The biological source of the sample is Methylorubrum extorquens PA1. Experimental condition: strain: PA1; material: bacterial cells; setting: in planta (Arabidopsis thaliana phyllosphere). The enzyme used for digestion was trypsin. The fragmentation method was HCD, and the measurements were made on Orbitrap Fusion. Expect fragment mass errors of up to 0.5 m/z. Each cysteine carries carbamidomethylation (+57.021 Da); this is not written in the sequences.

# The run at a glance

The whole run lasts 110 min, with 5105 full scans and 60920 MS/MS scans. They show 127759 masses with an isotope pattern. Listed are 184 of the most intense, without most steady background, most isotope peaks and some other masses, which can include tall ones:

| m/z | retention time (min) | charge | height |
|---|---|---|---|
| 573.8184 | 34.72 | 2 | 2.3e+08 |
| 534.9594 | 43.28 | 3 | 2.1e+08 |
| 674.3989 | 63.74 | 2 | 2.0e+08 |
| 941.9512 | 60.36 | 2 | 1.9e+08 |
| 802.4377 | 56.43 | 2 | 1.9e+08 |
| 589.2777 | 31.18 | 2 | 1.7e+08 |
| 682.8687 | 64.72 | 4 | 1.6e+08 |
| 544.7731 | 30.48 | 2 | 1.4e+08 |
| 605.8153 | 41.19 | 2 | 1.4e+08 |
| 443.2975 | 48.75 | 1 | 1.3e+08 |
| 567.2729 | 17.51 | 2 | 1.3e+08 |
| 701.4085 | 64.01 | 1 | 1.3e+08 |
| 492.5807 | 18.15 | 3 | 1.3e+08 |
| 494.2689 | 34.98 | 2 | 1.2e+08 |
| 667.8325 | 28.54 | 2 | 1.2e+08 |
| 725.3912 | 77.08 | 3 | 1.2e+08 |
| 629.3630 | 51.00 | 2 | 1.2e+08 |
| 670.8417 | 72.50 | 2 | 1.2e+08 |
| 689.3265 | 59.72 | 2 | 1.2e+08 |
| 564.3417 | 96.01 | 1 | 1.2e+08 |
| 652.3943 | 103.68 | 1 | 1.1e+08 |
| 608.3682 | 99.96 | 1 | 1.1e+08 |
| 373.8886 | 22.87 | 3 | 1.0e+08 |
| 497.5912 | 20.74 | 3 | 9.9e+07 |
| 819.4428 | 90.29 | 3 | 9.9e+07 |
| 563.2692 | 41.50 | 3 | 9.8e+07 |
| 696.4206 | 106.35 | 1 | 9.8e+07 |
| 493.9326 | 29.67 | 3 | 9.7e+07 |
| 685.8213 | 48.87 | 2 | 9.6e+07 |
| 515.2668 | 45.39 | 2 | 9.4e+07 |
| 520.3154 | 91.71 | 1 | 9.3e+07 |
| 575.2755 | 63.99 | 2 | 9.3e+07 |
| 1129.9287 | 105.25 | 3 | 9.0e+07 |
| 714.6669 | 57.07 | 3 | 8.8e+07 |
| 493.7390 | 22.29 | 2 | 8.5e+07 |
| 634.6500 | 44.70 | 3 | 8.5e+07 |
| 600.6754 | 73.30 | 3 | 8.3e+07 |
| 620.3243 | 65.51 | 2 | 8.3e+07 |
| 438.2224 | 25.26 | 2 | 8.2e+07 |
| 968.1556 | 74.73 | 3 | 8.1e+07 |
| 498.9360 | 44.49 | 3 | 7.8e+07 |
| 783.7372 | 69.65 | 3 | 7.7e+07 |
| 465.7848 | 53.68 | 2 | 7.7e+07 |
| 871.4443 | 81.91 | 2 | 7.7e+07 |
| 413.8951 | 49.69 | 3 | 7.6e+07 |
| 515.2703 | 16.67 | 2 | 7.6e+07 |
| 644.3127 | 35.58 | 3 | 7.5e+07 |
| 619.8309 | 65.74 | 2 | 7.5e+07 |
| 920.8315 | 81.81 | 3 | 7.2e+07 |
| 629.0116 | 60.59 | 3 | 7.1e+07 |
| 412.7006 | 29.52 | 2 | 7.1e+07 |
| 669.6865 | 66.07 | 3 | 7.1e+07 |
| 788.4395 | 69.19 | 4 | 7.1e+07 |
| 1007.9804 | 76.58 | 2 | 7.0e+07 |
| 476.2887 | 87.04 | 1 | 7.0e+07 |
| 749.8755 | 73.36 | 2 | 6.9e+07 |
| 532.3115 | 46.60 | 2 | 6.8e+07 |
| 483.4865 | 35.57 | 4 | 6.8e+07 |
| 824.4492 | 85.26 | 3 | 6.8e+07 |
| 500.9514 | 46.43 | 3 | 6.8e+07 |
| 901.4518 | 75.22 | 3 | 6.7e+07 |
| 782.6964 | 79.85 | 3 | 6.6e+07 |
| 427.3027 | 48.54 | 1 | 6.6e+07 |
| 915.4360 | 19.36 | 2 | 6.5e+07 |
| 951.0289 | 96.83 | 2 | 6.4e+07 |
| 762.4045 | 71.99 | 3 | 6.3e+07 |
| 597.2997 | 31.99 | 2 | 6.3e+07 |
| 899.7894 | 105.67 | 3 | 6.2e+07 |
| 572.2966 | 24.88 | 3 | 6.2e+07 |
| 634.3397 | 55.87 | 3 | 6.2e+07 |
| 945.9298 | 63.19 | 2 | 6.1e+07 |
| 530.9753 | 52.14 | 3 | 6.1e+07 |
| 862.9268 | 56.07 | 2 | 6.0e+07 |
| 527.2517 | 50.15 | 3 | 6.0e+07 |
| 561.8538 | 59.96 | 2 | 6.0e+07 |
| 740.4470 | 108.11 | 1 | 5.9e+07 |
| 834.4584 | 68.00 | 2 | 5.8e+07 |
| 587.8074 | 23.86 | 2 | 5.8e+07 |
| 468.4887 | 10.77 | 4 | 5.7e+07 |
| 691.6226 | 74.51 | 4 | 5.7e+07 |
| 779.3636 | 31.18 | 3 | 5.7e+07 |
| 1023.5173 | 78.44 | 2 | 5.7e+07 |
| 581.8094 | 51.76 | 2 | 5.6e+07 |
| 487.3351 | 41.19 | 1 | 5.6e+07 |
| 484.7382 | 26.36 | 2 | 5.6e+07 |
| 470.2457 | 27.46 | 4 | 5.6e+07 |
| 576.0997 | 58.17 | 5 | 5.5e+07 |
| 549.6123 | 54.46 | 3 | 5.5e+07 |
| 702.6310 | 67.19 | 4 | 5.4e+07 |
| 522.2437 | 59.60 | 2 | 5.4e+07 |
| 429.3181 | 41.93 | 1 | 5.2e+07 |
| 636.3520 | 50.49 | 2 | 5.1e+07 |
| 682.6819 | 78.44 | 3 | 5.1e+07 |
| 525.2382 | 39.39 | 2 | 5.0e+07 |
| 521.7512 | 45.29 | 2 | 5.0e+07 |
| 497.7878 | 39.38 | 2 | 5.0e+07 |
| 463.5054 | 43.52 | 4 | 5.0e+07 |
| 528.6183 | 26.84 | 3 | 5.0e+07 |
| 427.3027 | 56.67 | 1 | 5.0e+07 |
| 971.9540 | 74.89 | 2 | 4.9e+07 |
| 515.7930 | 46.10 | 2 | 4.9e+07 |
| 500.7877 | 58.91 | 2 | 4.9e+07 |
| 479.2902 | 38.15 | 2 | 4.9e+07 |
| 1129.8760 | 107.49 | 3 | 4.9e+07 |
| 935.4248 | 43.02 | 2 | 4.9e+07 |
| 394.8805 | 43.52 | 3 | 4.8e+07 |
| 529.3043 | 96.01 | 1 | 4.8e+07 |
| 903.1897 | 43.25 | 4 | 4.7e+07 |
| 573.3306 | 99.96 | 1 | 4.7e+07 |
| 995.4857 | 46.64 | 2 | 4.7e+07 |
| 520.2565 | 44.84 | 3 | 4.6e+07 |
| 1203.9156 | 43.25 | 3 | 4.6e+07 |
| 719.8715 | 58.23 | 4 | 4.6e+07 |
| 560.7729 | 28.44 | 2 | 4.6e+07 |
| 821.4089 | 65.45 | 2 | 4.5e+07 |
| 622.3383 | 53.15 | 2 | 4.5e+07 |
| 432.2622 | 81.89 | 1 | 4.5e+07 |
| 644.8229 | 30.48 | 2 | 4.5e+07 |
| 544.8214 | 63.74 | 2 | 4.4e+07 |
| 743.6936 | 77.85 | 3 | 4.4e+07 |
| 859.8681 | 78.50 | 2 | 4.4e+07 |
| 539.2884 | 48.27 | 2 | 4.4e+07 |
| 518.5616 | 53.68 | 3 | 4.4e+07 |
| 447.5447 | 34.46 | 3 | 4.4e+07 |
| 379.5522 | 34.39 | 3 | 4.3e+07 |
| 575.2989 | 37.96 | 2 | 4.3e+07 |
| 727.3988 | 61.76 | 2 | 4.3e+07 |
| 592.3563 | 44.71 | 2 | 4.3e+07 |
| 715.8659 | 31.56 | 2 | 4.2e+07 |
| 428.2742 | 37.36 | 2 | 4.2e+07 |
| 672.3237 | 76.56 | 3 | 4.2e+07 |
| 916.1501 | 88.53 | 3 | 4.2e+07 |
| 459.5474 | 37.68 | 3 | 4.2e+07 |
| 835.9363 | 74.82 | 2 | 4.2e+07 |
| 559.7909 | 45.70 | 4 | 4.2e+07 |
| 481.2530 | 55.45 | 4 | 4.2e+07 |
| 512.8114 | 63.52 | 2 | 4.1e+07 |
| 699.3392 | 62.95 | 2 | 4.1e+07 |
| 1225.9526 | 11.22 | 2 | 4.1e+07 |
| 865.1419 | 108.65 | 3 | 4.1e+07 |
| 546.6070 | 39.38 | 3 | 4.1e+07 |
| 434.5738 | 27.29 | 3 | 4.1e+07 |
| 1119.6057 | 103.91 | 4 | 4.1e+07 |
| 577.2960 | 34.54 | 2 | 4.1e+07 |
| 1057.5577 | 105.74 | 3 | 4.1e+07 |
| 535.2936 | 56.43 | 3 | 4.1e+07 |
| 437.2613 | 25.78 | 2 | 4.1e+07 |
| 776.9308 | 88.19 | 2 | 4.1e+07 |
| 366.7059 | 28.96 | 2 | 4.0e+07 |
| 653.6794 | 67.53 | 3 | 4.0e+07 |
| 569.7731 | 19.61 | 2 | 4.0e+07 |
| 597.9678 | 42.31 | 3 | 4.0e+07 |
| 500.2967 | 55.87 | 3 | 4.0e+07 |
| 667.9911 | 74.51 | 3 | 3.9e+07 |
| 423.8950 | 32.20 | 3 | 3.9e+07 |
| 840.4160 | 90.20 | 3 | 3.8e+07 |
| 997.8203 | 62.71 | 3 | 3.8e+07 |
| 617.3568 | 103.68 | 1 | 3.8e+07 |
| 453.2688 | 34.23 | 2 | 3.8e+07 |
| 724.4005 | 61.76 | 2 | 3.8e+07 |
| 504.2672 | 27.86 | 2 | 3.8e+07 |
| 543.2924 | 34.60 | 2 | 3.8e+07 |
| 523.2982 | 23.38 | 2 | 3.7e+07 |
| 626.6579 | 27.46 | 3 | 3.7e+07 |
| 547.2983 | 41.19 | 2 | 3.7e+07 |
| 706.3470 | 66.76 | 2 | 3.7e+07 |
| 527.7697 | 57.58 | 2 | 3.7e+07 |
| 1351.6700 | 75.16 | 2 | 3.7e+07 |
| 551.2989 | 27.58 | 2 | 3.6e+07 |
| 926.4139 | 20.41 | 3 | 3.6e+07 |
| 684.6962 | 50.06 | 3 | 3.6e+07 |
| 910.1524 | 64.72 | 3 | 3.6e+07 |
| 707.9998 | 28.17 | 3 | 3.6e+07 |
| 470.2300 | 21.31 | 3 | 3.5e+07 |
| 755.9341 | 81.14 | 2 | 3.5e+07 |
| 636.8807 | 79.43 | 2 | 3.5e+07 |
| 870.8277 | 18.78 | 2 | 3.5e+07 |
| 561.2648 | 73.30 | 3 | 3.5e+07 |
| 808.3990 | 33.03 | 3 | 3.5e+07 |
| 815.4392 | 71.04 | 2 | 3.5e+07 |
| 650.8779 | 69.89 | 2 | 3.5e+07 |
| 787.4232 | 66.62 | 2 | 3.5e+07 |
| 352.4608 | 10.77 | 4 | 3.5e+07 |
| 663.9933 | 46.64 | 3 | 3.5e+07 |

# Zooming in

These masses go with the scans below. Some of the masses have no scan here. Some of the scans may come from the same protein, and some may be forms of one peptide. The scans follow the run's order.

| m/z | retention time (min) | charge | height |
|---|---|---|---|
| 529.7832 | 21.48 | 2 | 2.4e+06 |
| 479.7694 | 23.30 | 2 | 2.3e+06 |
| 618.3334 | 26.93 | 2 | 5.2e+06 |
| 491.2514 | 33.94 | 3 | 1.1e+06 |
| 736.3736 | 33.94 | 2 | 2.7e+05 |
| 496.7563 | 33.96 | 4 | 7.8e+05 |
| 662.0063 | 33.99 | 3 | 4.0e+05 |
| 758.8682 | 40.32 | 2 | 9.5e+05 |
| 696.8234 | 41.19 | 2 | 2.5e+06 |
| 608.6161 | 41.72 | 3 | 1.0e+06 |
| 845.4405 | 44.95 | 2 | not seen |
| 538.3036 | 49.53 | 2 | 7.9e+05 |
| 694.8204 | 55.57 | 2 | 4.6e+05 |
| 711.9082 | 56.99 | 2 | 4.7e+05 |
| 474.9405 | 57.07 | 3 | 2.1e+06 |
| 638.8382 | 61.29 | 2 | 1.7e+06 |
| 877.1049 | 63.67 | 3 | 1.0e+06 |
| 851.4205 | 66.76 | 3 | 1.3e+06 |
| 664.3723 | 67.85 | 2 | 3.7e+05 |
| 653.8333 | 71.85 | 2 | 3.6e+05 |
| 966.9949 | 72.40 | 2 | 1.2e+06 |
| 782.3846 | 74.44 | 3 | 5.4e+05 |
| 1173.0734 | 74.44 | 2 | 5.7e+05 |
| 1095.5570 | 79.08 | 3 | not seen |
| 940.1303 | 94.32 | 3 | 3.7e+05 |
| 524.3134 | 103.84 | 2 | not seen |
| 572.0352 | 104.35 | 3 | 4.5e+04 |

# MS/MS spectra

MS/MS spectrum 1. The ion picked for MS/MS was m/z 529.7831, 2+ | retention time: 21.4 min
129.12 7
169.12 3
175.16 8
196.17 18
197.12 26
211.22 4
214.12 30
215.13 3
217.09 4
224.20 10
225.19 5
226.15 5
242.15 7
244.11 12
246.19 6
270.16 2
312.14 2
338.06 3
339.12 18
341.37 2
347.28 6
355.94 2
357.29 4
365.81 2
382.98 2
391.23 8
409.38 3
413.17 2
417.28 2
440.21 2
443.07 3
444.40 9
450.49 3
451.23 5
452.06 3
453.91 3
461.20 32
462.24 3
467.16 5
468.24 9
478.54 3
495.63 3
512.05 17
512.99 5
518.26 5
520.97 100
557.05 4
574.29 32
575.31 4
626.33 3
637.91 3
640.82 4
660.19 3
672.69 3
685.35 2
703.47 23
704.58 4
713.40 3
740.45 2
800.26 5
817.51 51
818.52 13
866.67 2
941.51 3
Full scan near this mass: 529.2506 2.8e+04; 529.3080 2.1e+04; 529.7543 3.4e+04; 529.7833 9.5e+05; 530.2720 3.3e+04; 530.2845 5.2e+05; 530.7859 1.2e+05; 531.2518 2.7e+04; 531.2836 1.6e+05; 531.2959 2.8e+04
Peak assignments:
* 520.97 = precursor-H2O^2+
* 817.51 = y7
* 574.29 = y5
* 461.20 = y4
* 214.12 = a2
* 703.47 = y6
* 339.12 = b3-NH3
* 818.52 = y7 13C
* 224.20 = b2-H2O
* 468.24 = b4-NH3
* 444.40 = y4-NH3
* 175.16 = y1
* 242.15 = b2
* 246.19 = y2
* 347.28 = y3
* 467.16 = b4-H2O
* 704.58 = y6 13C
* 575.31 = y5 13C
* 462.24 = y4 13C
* 685.35 = y6-H2O
Candidate: QINEINTAR
Probability correct: 99%
Source protein: Amino acid ABC transporter substrate-binding protein (BK022_20160, A0A1S1P2L0, Methylorubrum extorquens)

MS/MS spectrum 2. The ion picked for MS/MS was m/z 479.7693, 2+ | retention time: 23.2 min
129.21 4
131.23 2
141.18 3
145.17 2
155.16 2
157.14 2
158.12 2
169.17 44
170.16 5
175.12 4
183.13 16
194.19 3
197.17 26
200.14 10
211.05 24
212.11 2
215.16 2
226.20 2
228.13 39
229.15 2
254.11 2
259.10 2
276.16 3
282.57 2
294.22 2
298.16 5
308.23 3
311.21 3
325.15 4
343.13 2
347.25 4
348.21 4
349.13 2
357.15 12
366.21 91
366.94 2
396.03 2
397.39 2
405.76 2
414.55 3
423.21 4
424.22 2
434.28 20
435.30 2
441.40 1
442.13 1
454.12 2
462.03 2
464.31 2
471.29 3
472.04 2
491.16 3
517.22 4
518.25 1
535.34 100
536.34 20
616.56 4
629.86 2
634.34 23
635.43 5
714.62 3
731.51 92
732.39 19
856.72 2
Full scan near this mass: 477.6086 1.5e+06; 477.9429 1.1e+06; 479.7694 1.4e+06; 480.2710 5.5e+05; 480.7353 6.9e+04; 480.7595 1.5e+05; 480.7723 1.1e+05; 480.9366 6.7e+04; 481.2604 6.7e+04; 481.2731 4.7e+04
Peak assignments:
* 535.34 = y5
* 731.51 = y7
* 366.21 = y7^2+
* 228.13 = b2
* 211.05 = b2-NH3
* 634.34 = y6
* 434.28 = y4
* 536.34 = y5 13C
* 732.39 = y7 13C
* 357.15 = y7-H2O^2+
* 200.14 = a2
* 635.43 = y6 13C
* 423.21 = y8^2+
* 347.25 = y3
* 175.12 = y1
* 325.15 = b3
* 517.22 = y5-H2O
* 308.23 = b3-NH3
* 276.16 = y2
* 435.30 = y4 13C
Candidate: LNPVTSATR
Probability correct: 99%
Source protein: Amino acid ABC transporter substrate-binding protein (BK022_20160, A0A1S1P2L0, Methylorubrum extorquens)

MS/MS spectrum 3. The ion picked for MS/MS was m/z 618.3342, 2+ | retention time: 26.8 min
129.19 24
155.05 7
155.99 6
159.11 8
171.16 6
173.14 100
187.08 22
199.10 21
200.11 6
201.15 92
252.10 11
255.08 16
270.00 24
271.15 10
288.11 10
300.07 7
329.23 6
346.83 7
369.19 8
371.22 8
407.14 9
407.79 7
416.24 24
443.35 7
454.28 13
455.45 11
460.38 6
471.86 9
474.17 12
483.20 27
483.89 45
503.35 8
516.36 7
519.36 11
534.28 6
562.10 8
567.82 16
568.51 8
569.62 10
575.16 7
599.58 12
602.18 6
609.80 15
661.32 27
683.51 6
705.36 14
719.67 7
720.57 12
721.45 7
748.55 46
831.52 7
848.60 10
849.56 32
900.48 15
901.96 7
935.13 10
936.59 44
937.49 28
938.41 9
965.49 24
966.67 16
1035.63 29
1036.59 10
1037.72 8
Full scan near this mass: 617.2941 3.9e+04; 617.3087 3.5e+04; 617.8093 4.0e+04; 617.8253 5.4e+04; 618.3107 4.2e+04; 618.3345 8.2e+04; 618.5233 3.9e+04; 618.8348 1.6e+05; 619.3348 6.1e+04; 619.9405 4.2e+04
Peak assignments:
* 173.14 = a2
* 201.15 = b2
* 748.55 = y7
* 936.59 = y9
* 849.56 = y8
* 1035.63 = y10
* 937.49 = y9 13C
* 661.32 = y6
* 567.82 = y11^2+
* 1036.59 = y10 13C
* 503.35 = y4
* 369.19 = b4-H2O
* 831.52 = y8-H2O
* 460.38 = a5
Candidate: TVVSTSGTTNIR
Probability correct: 99%
Source protein: Amino acid ABC transporter substrate-binding protein (BK022_20160, A0A1S1P2L0, Methylorubrum extorquens)

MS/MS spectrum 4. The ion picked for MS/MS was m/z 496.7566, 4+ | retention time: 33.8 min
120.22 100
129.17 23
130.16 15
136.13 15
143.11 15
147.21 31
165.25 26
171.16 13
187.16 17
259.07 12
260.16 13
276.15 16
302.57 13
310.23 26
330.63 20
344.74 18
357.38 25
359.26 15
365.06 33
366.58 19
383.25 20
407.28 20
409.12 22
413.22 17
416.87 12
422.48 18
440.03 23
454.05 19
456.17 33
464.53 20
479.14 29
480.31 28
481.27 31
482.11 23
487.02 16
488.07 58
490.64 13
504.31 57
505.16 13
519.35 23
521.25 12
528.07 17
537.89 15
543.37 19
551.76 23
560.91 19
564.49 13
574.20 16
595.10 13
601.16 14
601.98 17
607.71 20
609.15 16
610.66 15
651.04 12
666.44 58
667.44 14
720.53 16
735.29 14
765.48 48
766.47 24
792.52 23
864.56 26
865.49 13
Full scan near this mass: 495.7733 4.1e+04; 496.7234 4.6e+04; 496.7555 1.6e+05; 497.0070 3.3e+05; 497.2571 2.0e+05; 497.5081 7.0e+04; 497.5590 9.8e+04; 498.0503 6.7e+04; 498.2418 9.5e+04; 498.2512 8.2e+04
Peak assignments:
* 120.22 = F immonium
* 666.44 = y6
* 504.31 = b10^2+
* 765.48 = y7
* 147.21 = y1
* 864.56 = y8
* 310.23 = y2
* 766.47 = y7 13C
* 129.17 = y1-H2O
* 560.91 = b11^2+
* 454.05 = b9^2+
* 276.15 = b2
* 136.13 = Y immonium
* 667.44 = y6 13C
* 865.49 = y8 13C
* 651.04 = b13-H2O^2+
Candidate: FQGGHNAGHTLVVGEAVYK
Probability correct: 99%
Source protein: Adenylosuccinate synthetase (purA, B7L289, Methylorubrum extorquens)

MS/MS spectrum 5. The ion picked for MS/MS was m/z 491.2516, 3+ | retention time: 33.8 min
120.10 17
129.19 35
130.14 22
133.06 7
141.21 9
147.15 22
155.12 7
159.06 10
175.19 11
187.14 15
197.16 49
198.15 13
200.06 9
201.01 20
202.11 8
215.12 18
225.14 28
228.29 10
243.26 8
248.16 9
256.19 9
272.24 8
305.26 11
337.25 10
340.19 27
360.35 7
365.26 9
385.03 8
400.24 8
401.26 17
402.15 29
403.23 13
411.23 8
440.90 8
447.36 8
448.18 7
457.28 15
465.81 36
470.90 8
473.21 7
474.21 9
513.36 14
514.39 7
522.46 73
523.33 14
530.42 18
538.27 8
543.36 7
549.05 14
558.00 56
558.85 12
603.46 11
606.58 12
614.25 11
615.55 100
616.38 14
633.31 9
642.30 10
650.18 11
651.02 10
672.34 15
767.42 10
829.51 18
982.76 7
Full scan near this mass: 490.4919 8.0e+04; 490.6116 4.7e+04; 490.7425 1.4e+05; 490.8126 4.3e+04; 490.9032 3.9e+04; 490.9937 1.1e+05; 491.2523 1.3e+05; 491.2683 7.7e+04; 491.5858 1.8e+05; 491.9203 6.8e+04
Peak assignments:
* 615.55 = y12^2+
* 522.46 = y10^2+
* 558.00 = y11^2+
* 465.81 = y9^2+
* 129.19 = y1-H2O
* 402.15 = y4
* 225.14 = b2-H2O
* 340.19 = b3-H2O
* 147.15 = y1
* 530.42 = y6
* 215.12 = a2 or b4^2+
* 401.26 = a4
* 672.34 = y13^2+
* 513.36 = y6-NH3 or y10-H2O^2+
* 305.26 = y3
* 248.16 = y2
* 411.23 = b4-H2O
* 243.26 = b2
* 473.21 = y5
Candidate: ELDALREDGAPGTK
Probability correct: 99%
Source protein: Adenylosuccinate synthetase (purA, B7L289, Methylorubrum extorquens)

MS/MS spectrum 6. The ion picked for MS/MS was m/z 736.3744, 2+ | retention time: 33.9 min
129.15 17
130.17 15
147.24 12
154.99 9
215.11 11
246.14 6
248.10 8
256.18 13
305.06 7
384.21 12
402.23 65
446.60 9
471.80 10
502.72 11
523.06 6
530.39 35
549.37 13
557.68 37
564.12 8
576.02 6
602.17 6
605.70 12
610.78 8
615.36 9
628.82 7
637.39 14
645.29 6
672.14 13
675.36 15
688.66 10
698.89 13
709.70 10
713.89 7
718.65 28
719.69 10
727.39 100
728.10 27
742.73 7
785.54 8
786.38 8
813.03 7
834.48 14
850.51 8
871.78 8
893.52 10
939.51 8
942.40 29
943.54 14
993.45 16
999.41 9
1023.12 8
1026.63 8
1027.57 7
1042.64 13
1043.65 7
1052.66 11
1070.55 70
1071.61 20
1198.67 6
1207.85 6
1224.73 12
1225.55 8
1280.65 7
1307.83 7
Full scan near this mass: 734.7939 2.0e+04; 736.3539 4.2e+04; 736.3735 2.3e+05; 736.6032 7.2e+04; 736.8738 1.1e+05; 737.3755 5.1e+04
Same neutral mass as scan 5, in a different charge state and at about the same time. The peaks in common include that scan's y1, y2, y3, y4, y6, y11^2+, y12^2+ and y13^2+.
Peak assignments:
* 727.39 = precursor-H2O^2+
* 1070.55 = b10
* 402.23 = y4
* 557.68 = y11^2+
* 530.39 = y6
* 942.40 = b8
* 1071.61 = b10 13C
* 129.15 = y1-H2O
* 943.54 = b8 13C
* 672.14 = y13^2+
* 1224.73 = b12
* 147.24 = y1
* 384.21 = y4-H2O
* 215.11 = a2
* 1052.66 = b10-H2O
* 471.80 = b8^2+
* 999.41 = b9
* 615.36 = y12^2+
* 248.10 = y2
* 1225.55 = b12 13C
* 1026.63 = y10-NH3
* 305.06 = y3
* 1307.83 = b13-H2O
* 645.29 = y7
Candidate: ELDALREDGAPGTK
Probability correct: 99%
Source protein: Adenylosuccinate synthetase (purA, B7L289, Methylorubrum extorquens)

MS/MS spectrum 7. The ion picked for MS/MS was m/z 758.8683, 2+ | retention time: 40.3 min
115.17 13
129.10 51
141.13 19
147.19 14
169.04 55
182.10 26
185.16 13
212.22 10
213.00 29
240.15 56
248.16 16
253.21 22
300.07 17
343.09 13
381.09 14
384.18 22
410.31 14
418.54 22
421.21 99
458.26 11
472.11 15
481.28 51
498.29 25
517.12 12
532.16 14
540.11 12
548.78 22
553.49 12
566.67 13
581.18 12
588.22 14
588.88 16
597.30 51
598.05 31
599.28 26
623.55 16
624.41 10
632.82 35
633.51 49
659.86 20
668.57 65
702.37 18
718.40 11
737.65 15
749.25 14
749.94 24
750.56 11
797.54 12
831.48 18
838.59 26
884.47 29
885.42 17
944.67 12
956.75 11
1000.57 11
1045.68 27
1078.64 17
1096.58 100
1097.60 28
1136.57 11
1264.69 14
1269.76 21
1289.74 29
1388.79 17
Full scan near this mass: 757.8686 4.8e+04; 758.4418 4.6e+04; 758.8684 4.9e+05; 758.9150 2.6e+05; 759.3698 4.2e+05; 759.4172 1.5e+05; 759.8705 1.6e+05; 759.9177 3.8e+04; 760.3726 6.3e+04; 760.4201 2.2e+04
Peak assignments:
* 1096.58 = b11
* 421.21 = y4
* 668.57 = b14^2+
* 481.28 = b5-NH3
* 597.30 = b12^2+
* 632.82 = b13^2+
* 884.47 = b9
* 1097.60 = b11 13C
* 182.10 = y1 or b2-H2O
* 498.29 = b5
* 749.94 = precursor-H2O^2+
* 548.78 = b11^2+
* 384.18 = b4
* 253.21 = y2
* 702.37 = y7-H2O
* 1388.79 = y14
* 885.42 = b9 13C
* 1264.69 = b13
* 797.54 = b8
Candidate: KALANPSDSPDPAAY
Probability correct: 99%
Source protein: Amino acid ABC transporter substrate-binding protein (BK022_20160, A0A1S1P2L0, Methylorubrum extorquens)

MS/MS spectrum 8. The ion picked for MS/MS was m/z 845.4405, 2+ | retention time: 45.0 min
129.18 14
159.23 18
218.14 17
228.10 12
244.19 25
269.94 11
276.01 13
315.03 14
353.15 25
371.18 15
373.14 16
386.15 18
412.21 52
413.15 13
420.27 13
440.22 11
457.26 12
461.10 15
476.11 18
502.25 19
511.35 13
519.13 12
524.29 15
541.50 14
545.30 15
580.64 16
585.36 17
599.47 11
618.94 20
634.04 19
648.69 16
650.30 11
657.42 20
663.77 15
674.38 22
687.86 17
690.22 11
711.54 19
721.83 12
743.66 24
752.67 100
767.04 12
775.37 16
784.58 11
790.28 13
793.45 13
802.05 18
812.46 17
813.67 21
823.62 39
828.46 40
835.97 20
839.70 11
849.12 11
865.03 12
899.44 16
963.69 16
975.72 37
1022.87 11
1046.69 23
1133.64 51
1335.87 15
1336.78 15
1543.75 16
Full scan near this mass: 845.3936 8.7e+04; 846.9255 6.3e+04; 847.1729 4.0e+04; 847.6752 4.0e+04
Peak assignments:
* 752.67 = y15^2+
* 412.21 = y4
* 1133.64 = y11
* 975.72 = y9
* 244.19 = y2
* 1046.69 = y10
* 711.54 = y7
* 802.05 = y16^2+
* 159.23 = a2
* 812.46 = y8
* 1543.75 = b16
* 1335.87 = y13
* 1336.78 = y13 13C
* 541.50 = y5
* 315.03 = y3
* 129.18 = y1-H2O
* 413.15 = y4 13C
Candidate: SVPATTSAYTAVEPAPK
Probability correct: 99%
Source protein: D-alanyl-D-alanine carboxypeptidase (KEC54_06915, A0AAX3WMM3, Methylorubrum extorquens)

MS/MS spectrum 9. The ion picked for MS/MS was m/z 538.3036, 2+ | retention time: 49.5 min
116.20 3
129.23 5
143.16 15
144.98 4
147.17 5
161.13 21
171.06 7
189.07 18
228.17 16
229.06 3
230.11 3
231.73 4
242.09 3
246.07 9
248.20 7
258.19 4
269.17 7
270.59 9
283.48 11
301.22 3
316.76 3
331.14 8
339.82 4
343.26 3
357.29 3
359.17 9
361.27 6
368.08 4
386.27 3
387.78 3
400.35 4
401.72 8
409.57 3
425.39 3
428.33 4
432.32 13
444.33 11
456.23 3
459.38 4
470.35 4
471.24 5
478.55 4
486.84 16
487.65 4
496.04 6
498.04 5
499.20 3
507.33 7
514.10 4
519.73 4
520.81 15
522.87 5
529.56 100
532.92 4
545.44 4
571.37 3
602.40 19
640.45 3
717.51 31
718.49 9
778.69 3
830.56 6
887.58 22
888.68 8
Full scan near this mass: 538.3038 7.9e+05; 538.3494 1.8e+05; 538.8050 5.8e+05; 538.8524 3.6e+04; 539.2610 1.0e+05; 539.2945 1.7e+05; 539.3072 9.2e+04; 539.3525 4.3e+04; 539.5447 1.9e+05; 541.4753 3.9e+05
Peak assignments:
* 529.56 = precursor-H2O^2+
* 717.51 = y7
* 887.58 = y9
* 161.13 = a2
* 602.40 = y6
* 189.07 = b2
* 228.17 = b3-H2O
* 432.32 = y4
* 444.33 = y9^2+
* 359.17 = b4
* 718.49 = y7 13C
* 246.07 = b3
* 331.14 = a4
* 888.68 = y9 13C
* 171.06 = b2-H2O
* 248.20 = y2
* 830.56 = y8
* 361.27 = y3
* 147.17 = y1
* 129.23 = y1-H2O
* 545.44 = y5
* 343.26 = y3-H2O
* 456.23 = b5-H2O
Candidate: TSGIDGIALTK
Probability correct: 99%
Source protein: Adenylosuccinate synthetase (purA, B7L289, Methylorubrum extorquens)

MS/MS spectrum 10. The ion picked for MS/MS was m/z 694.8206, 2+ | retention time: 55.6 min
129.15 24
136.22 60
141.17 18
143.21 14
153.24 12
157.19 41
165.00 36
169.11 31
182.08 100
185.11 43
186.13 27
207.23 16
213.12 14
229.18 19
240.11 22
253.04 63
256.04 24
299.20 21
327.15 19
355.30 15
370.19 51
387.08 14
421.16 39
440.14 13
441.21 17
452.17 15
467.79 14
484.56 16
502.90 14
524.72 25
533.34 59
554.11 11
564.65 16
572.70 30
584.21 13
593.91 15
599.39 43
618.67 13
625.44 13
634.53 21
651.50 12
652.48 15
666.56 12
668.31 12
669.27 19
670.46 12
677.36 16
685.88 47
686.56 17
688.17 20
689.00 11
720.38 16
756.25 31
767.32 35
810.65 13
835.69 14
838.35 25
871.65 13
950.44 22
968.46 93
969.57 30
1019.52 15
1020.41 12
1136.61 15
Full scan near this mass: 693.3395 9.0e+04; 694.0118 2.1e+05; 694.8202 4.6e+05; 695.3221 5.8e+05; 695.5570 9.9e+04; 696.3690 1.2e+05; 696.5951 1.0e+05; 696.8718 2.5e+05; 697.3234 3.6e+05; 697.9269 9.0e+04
Against scan 7, the neutral mass is about 128.10 Da lighter. The peaks in common include that scan's y2 and y4. Moved by the same mass: scan 7's b4 to 256.04 (b3 here), b5 to 370.19 (b4 here), b8 to 669.27 (b7 here), b9 to 756.25 (b8 here), b11 to 968.46 (b10 here).
Peak assignments:
* 182.08 = y1
* 968.46 = b10
* 253.04 = y2
* 136.22 = Y immonium
* 370.19 = b4
* 685.88 = precursor-H2O^2+
* 185.11 = b2
* 157.19 = a2
* 421.16 = y4
* 756.25 = b8
* 969.57 = b10 13C
* 256.04 = b3
* 950.44 = b10-H2O
* 669.27 = b7
* 720.38 = y7
* 1136.61 = b12
* 1019.52 = y10
* 1020.41 = y10 13C
Candidate: ALANPSDSPDPAAY
Probability correct: 99%
Source protein: Amino acid ABC transporter substrate-binding protein (BK022_20160, A0A1S1P2L0, Methylorubrum extorquens)

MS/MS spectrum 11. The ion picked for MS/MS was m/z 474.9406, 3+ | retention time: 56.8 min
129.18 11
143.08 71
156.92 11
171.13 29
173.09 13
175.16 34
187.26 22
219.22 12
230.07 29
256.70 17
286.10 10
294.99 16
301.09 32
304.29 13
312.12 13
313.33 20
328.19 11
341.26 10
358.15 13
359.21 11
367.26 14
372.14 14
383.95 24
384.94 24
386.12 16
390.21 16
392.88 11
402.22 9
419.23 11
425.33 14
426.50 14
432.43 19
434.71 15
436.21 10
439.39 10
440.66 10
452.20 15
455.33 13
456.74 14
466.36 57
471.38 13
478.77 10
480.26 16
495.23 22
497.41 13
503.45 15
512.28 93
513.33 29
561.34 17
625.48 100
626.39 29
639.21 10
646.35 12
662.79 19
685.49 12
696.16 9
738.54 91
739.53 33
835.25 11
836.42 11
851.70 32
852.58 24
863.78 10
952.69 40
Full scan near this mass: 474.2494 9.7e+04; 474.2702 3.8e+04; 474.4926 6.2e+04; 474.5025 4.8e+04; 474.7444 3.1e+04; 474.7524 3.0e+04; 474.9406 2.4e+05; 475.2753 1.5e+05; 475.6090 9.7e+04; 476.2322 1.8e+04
Peak assignments:
* 625.48 = y5
* 512.28 = y4
* 738.54 = y6
* 143.08 = a2
* 952.69 = y8
* 175.16 = y1
* 739.53 = y6 13C
* 851.70 = y7
* 513.33 = y4 13C
* 626.39 = y5 13C
* 171.13 = b2
* 662.79 = y12^2+
* 256.70 = y4^2+
* 426.50 = y7^2+
* 425.33 = y3
* 312.12 = y2
* 471.38 = b5
* 685.49 = b7
Candidate: VADNATLILSLHR
Probability correct: 99%
Source protein: Adenylosuccinate synthetase (purA, B7L289, Methylorubrum extorquens)

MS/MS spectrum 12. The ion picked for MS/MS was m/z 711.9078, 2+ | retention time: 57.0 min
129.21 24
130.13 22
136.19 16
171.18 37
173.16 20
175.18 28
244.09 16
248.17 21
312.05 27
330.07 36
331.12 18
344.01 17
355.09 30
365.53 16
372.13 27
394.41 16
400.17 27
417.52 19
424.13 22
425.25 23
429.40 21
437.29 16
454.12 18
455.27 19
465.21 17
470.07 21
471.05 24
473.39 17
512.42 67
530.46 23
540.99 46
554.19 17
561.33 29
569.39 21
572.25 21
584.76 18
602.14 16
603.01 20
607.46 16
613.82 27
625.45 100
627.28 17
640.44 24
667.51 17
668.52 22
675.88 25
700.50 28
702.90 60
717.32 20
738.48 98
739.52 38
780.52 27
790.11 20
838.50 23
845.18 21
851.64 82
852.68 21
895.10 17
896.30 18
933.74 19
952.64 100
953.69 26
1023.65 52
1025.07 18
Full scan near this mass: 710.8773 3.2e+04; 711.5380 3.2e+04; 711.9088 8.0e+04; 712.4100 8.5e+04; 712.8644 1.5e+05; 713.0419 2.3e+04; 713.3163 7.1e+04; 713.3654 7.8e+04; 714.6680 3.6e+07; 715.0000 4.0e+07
The same neutral mass as scan 11, at another charge and at about the same time. Recurring here: scan 11's b2, y1, y3, y4, y5, y6, y7 and y8.
Peak assignments:
* 952.64 = y8
* 625.45 = y5
* 738.48 = y6
* 851.64 = y7
* 512.42 = y4
* 702.90 = precursor-H2O^2+
* 1023.65 = y9
* 739.52 = y6 13C
* 171.18 = b2
* 175.18 = y1
* 400.17 = b4
* 780.52 = b8-H2O
* 953.69 = y8 13C
* 425.25 = y3
* 572.25 = b6
* 569.39 = y10^2+
* 852.68 = y7 13C
* 607.46 = y5-H2O
Candidate: VADNATLILSLHR
Probability correct: 99%
Source protein: Adenylosuccinate synthetase (purA, B7L289, Methylorubrum extorquens)

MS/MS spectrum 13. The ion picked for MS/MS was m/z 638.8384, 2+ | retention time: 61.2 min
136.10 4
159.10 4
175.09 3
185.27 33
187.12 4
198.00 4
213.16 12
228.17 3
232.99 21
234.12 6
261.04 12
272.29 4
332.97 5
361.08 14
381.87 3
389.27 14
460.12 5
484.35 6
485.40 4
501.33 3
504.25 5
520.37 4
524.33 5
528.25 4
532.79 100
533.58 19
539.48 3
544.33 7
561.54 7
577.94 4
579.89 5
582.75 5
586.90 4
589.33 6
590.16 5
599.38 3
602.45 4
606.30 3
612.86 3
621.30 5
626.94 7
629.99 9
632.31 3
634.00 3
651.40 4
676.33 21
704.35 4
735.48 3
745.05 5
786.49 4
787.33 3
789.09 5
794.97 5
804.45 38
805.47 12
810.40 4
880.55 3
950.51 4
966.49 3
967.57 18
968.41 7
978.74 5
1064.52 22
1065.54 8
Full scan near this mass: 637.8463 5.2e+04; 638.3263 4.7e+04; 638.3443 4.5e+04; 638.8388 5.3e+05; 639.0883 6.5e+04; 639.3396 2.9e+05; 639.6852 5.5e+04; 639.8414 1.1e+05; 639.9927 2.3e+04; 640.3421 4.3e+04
Peak assignments:
* 532.79 = y8^2+
* 804.45 = y6
* 185.27 = a2
* 1064.52 = y8
* 676.33 = y5
* 967.57 = y7
* 361.08 = y2
* 213.16 = b2
* 805.47 = y6 13C
* 629.99 = precursor-H2O^2+
* 1065.54 = y8 13C
* 968.41 = y7 13C
* 544.33 = y4-NH3
* 950.51 = y7-NH3
* 159.10 = W immonium
* 786.49 = y6-H2O
* 136.10 = Y immonium
* 175.09 = y1
Candidate: VLPYQDTVWR
Probability correct: 99%
Source protein: Adenylosuccinate synthetase (purA, B7L289, Methylorubrum extorquens)

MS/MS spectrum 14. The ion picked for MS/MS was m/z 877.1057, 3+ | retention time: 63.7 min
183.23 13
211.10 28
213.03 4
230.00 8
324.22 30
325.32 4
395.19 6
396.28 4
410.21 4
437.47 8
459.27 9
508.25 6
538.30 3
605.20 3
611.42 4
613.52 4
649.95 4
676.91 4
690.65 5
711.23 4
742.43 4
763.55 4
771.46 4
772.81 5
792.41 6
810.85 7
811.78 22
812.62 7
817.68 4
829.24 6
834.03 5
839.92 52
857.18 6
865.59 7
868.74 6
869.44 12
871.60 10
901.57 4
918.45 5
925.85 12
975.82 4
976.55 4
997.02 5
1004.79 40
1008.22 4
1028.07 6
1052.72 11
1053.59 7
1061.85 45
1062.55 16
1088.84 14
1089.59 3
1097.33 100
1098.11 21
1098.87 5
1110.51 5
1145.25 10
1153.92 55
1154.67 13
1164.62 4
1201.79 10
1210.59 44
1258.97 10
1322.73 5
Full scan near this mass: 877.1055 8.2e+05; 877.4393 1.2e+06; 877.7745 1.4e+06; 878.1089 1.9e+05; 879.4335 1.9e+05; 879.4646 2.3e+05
Peak assignments:
* 1097.33 = y20^2+
* 1153.92 = y21^2+
* 1061.85 = y19^2+
* 1004.79 = y18^2+
* 324.22 = b3
* 211.10 = b2
* 811.78 = y14^2+
* 183.23 = a2
* 925.85 = y16^2+
* 1052.72 = y19-H2O^2+
* 1258.97 = y23^2+
* 459.27 = y3
* 230.00 = y3^2+
* 865.59 = a9
* 508.25 = b5
* 742.43 = y6-NH3
* 538.30 = y9^2+
Candidate: IPLIANGTIDLECGSTTNNADRQR
Probability correct: 99%
Source protein: Amino acid ABC transporter substrate-binding protein (BK022_20160, A0A1S1P2L0, Methylorubrum extorquens)

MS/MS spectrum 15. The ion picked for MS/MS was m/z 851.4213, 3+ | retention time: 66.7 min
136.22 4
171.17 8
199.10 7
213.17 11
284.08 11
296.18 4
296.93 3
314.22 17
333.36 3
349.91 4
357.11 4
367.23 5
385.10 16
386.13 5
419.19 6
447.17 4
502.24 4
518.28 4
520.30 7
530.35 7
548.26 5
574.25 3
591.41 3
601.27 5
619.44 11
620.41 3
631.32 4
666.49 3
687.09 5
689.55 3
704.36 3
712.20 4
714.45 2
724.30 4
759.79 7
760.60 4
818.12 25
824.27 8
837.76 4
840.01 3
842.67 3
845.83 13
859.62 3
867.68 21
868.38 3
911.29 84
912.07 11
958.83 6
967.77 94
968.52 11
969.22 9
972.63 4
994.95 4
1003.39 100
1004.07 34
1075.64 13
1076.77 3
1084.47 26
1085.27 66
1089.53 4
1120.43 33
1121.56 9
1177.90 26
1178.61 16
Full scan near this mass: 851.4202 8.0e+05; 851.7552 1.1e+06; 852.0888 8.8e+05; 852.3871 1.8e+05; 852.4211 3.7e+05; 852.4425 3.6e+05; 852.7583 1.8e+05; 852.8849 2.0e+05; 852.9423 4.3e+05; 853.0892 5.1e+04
Peak assignments:
* 1003.39 = y18^2+
* 967.77 = y17^2+
* 911.29 = y16^2+
* 1120.43 = y20^2+
* 1177.90 = y21^2+
* 1084.47 = y19^2+
* 818.12 = y22^3+
* 867.68 = y15^2+
* 314.22 = b3
* 385.10 = b4
* 1075.64 = y9
* 845.83 = precursor-H2O^3+
* 619.44 = b6
* 171.17 = a2
* 824.27 = y14^2+
* 530.35 = b5-H2O
* 199.10 = b2
* 419.19 = y3
* 386.13 = b4 13C
* 548.26 = b5
* 367.23 = b4-H2O
* 601.27 = b6-H2O
* 136.22 = Y immonium
* 296.18 = b3-H2O
* 1076.77 = y9 13C
* 620.41 = b6 13C
* 714.45 = b7-H2O
Candidate: TPDAYAISSEAQSRPEPYGIMLR
Probability correct: 99%
Source protein: Amino acid ABC transporter substrate-binding protein (BK022_20160, A0A1S1P2L0, Methylorubrum extorquens)

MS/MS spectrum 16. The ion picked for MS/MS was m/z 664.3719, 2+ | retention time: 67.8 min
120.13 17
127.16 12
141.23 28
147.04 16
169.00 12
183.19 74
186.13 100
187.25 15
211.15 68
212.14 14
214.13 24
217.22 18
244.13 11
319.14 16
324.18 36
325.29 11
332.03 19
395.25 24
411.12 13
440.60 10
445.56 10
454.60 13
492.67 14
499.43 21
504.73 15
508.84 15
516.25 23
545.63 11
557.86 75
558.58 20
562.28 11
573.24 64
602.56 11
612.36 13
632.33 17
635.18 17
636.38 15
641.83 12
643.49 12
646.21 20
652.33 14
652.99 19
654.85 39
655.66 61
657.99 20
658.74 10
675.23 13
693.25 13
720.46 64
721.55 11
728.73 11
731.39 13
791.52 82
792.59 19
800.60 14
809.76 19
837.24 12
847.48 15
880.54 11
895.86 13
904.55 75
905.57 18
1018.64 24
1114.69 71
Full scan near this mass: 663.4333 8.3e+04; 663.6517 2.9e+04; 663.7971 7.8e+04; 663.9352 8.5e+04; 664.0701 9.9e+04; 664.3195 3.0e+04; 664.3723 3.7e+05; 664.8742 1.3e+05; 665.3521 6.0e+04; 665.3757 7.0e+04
Peak assignments:
* 186.13 = a2
* 791.52 = y8
* 557.86 = y11^2+
* 904.55 = y9
* 1114.69 = y11
* 573.24 = y6
* 720.46 = y7
* 655.66 = precursor-H2O^2+
* 214.13 = b2
* 516.25 = y5
* 792.59 = y8 13C
* 332.03 = y3
* 905.57 = y9 13C
* 120.13 = F immonium
* 147.04 = y1
* 721.55 = y7 13C
Candidate: NVPLLAFGPSNAK
Probability correct: 99%
Source protein: Photosynthetic complex assembly protein (KEC54_27400, A0AAX3WHQ9, Methylorubrum extorquens)

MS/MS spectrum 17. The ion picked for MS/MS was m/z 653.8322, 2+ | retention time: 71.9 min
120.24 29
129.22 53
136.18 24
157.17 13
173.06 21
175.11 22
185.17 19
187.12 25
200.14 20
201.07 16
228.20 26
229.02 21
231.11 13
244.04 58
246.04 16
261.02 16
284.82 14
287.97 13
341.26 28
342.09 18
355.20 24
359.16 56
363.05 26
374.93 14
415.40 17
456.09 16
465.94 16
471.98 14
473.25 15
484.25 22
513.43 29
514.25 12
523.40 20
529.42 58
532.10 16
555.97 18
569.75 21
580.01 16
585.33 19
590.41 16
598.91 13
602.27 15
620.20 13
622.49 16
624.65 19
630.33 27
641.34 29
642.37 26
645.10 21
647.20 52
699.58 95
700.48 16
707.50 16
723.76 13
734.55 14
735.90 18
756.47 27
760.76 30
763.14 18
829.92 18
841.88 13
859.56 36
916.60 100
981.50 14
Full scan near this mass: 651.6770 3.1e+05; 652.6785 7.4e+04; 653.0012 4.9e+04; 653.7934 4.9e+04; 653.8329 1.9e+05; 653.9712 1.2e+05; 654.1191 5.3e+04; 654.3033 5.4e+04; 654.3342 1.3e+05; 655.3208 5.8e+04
Peak assignments:
* 916.60 = y9
* 699.58 = y7
* 529.42 = y5
* 244.04 = b3
* 359.16 = y3
* 129.22 = b2
* 647.20 = b7-H2O
* 859.56 = y8
* 120.24 = F immonium
* 341.26 = y3-H2O
* 228.20 = y2-H2O
* 175.11 = y1
* 645.10 = precursor-H2O^2+
* 700.48 = y7 13C
* 246.04 = y2
* 157.17 = y1-H2O
Candidate: GADFGCGLGILAR
Probability correct: 99%
Source protein: Class I SAM-dependent methyltransferase (KEC54_12840, A0AAX3WL78, Methylorubrum extorquens)

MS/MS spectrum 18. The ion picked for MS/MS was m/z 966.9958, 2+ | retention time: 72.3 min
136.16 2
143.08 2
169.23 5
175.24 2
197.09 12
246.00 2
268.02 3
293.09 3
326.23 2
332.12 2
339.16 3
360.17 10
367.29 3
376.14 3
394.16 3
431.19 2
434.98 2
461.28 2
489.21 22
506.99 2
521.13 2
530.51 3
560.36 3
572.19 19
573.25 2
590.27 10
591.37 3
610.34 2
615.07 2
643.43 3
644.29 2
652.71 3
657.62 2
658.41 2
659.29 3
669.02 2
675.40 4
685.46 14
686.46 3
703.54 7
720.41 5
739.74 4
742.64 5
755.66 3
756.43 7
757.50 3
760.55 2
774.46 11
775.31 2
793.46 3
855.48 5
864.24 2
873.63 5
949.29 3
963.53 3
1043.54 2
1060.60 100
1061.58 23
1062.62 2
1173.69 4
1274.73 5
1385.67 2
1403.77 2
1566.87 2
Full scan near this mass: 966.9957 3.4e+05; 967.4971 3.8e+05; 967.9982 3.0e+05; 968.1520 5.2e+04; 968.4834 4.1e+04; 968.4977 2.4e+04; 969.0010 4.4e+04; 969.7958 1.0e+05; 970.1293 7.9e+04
Peak assignments:
* 1060.60 = y11
* 1061.58 = y11 13C
* 703.54 = y8-NH3
* 1274.73 = y13
* 873.63 = b8
* 720.41 = y8
* 855.48 = b8-H2O
* 1173.69 = y12
* 963.53 = y10
* 659.29 = b6
* 530.51 = b5
* 339.16 = a4
* 367.29 = b4
* 1043.54 = y11-NH3
* 1403.77 = y14
* 136.16 = Y immonium
* 175.24 = y1
Candidate: AVPVYETIPGWSGTTAGAR
Probability correct: 99%
Source protein: Adenylosuccinate synthetase (purA, B7L289, Methylorubrum extorquens)

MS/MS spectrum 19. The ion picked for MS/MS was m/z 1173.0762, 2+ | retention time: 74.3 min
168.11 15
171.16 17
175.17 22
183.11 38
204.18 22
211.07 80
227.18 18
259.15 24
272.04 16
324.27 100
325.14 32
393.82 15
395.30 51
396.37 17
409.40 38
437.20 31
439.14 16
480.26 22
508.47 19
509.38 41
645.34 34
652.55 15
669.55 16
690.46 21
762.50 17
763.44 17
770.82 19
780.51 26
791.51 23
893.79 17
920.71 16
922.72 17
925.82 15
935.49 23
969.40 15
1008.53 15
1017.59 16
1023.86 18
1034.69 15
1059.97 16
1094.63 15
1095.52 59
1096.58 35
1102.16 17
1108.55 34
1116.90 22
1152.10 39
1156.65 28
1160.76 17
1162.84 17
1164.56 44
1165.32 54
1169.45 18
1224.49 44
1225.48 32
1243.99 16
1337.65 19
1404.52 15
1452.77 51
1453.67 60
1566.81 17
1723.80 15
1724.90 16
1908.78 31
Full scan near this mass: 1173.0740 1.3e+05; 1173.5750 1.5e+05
Against scan 14, the neutral mass is about 284.16 Da lighter. The peaks in common include scan 14's b2, b3 and b5. Moved by the same mass, divided by the ion's charge: that scan's y3 to 175.17 (y1 here), y14^2+ to 669.55 (y12^2+ here), y23^2+ to 1116.90 (y21^2+ here).
Peak assignments:
* 324.27 = b3
* 211.07 = b2
* 1095.52 = y10
* 1452.77 = y13
* 1164.56 = precursor-H2O^2+
* 1224.49 = y11
* 409.40 = a4
* 183.11 = a2
* 1096.58 = y10 13C
* 1225.48 = y11 13C
* 1908.78 = y18
* 437.20 = b4
* 780.51 = b8
* 791.51 = y7
* 935.49 = y9
* 480.26 = a5
* 1116.90 = y21^2+
* 175.17 = y1
* 690.46 = y6
* 508.47 = b5
* 1337.65 = y12
* 893.79 = b9
* 763.44 = b8-NH3
* 762.50 = b8-H2O
* 1724.90 = y16 13C
* 669.55 = y12^2+
* 272.04 = y2-H2O
* 1723.80 = y16
* 1008.53 = b10
Candidate: IPLIANGTIDLECGSTTNNADR
Probability correct: 99%
Source protein: Amino acid ABC transporter substrate-binding protein (BK022_20160, A0A1S1P2L0, Methylorubrum extorquens)

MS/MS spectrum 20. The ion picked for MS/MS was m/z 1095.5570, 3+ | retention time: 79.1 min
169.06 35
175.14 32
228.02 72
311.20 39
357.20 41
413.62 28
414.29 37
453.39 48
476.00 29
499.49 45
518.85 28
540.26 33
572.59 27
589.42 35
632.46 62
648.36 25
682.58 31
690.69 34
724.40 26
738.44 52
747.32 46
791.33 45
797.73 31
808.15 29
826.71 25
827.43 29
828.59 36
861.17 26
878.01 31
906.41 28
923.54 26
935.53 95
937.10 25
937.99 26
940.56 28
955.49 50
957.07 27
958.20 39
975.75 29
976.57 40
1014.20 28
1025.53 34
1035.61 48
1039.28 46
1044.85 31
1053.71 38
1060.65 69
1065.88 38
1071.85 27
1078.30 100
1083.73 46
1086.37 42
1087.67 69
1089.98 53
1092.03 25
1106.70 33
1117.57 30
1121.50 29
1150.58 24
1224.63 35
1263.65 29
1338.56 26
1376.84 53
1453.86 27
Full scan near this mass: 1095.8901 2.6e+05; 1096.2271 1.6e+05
Against scan 19, the neutral mass is about 939.51 Da heavier. Shared peaks include scan 19's y1, y7, y9 and y11. Moved by the same mass: scan 19's b2 to 1150.58 (b11 here), b3 to 1263.65 (b12 here), b4 to 1376.84 (b13 here).
Peak assignments:
* 935.53 = y9
* 228.02 = b2
* 632.46 = b12^2+
* 1376.84 = b13
* 1035.61 = b10-H2O
* 791.33 = y7
* 1053.71 = b10
* 1224.63 = y11
* 589.42 = y5
* 175.14 = y1
* 1263.65 = b12
* 940.56 = b9
* 1014.20 = y29-H2O^3+ or y29-NH3^3+
* 1453.86 = b28-H2O^2+
* 923.54 = b9-NH3
* 724.40 = b14^2+
* 1150.58 = b11
Candidate: LNPVTSATRIPLIANGTIDLECGSTTNNADR
Probability correct: 90%
Source protein: Amino acid ABC transporter substrate-binding protein (BK022_20160, A0A1S1P2L0, Methylorubrum extorquens)

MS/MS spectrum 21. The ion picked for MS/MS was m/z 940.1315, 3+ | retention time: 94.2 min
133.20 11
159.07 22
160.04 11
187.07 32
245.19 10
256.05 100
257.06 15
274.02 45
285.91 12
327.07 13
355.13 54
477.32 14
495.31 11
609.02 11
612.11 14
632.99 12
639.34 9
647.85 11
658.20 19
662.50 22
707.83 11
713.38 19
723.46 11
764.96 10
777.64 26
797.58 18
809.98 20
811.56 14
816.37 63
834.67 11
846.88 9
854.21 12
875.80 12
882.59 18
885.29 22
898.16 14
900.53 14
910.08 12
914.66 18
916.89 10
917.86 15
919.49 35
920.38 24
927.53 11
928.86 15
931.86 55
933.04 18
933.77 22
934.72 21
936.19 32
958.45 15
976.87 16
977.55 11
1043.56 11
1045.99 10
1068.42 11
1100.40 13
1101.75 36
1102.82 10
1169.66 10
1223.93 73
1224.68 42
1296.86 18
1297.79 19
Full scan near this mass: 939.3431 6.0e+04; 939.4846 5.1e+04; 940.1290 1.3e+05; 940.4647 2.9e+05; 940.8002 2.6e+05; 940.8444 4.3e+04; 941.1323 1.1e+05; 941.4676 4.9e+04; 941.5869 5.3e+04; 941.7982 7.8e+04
Peak assignments:
* 256.05 = b3-H2O
* 1223.93 = y21^2+
* 816.37 = y21^3+
* 355.13 = b4-H2O
* 274.02 = b3
* 1101.75 = y19^2+
* 187.07 = b2
* 662.50 = y5
* 159.07 = a2
* 713.38 = y12^2+
* 1296.86 = y11
* 976.87 = y17^2+
* 1100.40 = y9
* 1043.56 = y8
Candidate: DASVPFSYLDGNQKPVGYAFEICLK
Probability correct: 99%
Source protein: Amino acid ABC transporter substrate-binding protein (BK022_20160, A0A1S1P2L0, Methylorubrum extorquens)

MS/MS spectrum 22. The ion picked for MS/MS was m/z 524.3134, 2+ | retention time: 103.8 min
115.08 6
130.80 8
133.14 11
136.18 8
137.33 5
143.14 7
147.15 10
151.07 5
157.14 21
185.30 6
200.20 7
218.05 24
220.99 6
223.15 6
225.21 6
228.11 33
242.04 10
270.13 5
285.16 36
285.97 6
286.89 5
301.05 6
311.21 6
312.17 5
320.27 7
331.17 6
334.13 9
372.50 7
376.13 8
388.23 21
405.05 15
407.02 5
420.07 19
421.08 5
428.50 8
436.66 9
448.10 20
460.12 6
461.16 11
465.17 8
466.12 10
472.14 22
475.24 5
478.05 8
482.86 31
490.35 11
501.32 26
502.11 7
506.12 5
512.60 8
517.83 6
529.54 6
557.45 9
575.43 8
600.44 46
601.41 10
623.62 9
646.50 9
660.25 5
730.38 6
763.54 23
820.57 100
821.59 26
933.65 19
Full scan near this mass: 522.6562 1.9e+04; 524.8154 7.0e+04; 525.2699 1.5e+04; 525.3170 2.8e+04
Peak assignments:
* 820.57 = y8
* 600.44 = y6
* 285.16 = b3
* 228.11 = b2
* 821.59 = y8 13C
* 501.32 = y5
* 218.05 = y2
* 763.54 = y7
* 388.23 = y4
* 448.10 = b4
* 933.65 = y9
* 147.15 = y1
* 601.41 = y6 13C
* 136.18 = Y immonium
* 331.17 = y3
* 115.08 = b1
* 660.25 = b6
Candidate: [+43.0058]-AIGYVLGIAK
Probability correct: 90%
Source protein: Adenylosuccinate synthetase (purA, B7L289, Methylorubrum extorquens)

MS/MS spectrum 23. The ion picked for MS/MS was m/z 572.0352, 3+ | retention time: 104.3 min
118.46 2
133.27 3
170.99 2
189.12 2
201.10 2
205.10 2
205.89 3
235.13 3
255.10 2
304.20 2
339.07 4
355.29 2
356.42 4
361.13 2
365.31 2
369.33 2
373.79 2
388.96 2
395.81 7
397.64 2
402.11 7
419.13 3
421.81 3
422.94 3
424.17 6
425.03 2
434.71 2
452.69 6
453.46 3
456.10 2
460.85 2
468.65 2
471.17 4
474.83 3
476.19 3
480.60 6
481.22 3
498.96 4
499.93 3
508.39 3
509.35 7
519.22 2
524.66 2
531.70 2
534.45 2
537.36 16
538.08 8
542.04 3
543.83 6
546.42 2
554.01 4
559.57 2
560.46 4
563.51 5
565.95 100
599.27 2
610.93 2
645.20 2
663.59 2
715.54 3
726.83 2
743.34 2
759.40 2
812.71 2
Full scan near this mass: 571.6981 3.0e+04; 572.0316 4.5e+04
Peak assignments: none made
Candidate: no peptide assigned

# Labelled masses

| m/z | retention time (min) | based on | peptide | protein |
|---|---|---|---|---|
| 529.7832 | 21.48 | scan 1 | QINEINTAR | Amino acid ABC transporter substrate-binding protein (A0A1S1P2L0) |
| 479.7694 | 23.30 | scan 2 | LNPVTSATR | Amino acid ABC transporter substrate-binding protein (A0A1S1P2L0) |
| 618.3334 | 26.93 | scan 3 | TVVSTSGTTNIR | Amino acid ABC transporter substrate-binding protein (A0A1S1P2L0) |
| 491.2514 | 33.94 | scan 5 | ELDALREDGAPGTK | purA |
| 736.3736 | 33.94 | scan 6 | ELDALREDGAPGTK | purA |
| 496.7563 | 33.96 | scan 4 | FQGGHNAGHTLVVGEAVYK | purA |
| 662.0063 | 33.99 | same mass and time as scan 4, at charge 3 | FQGGHNAGHTLVVGEAVYK | purA |
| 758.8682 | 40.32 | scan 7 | KALANPSDSPDPAAY | Amino acid ABC transporter substrate-binding protein (A0A1S1P2L0) |
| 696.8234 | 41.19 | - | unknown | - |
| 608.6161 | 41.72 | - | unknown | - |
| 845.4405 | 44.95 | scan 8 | SVPATTSAYTAVEPAPK | D-alanyl-D-alanine carboxypeptidase (A0AAX3WMM3) |
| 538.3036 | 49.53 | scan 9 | TSGIDGIALTK | purA |
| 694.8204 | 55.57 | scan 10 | ALANPSDSPDPAAY | Amino acid ABC transporter substrate-binding protein (A0A1S1P2L0) |
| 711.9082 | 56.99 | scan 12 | VADNATLILSLHR | purA |
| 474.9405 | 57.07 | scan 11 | VADNATLILSLHR | purA |
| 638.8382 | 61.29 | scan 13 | VLPYQDTVWR | purA |
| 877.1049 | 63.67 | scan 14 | IPLIANGTIDLECGSTTNNADRQR | Amino acid ABC transporter substrate-binding protein (A0A1S1P2L0) |
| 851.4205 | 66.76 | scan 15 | TPDAYAISSEAQSRPEPYGIMLR | Amino acid ABC transporter substrate-binding protein (A0A1S1P2L0) |
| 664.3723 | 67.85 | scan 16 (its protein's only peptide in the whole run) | NVPLLAFGPSNAK | Photosynthetic complex assembly protein (A0AAX3WHQ9) (rests on one peptide) |
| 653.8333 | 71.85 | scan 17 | GADFGCGLGILAR | Class I SAM-dependent methyltransferase (A0AAX3WL78) |
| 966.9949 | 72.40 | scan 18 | AVPVYETIPGWSGTTAGAR | purA |
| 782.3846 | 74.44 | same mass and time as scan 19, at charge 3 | IPLIANGTIDLECGSTTNNADR | Amino acid ABC transporter substrate-binding protein (A0A1S1P2L0) |
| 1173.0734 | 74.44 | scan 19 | IPLIANGTIDLECGSTTNNADR | Amino acid ABC transporter substrate-binding protein (A0A1S1P2L0) |
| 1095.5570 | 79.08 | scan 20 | LNPVTSATRIPLIANGTIDLECGSTTNNADR | Amino acid ABC transporter substrate-binding protein (A0A1S1P2L0) |
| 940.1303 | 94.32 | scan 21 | DASVPFSYLDGNQKPVGYAFEICLK | Amino acid ABC transporter substrate-binding protein (A0A1S1P2L0) |
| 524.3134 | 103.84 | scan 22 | [+43.0058]-AIGYVLGIAK | purA |
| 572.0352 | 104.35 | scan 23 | unknown | - |

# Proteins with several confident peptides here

- Scans 1, 2, 3, 7, 10, 14, 15, 19, 20 and 21: 10 peptides of Amino acid ABC transporter substrate-binding protein (BK022_20160, A0A1S1P2L0, Methylorubrum extorquens). These scans cover residues 45-69, 87-119, 152-172, 215-237 and 289-303 of its 303 residues.
- Scans 4, 5, 6, 9, 11, 12, 13, 18 and 22: 7 peptides of Adenylosuccinate synthetase (purA, B7L289, Methylorubrum extorquens). These scans cover residues 33-51, 100-126, 197-206, 258-267, 321-331 and 367-385 of its 430 residues.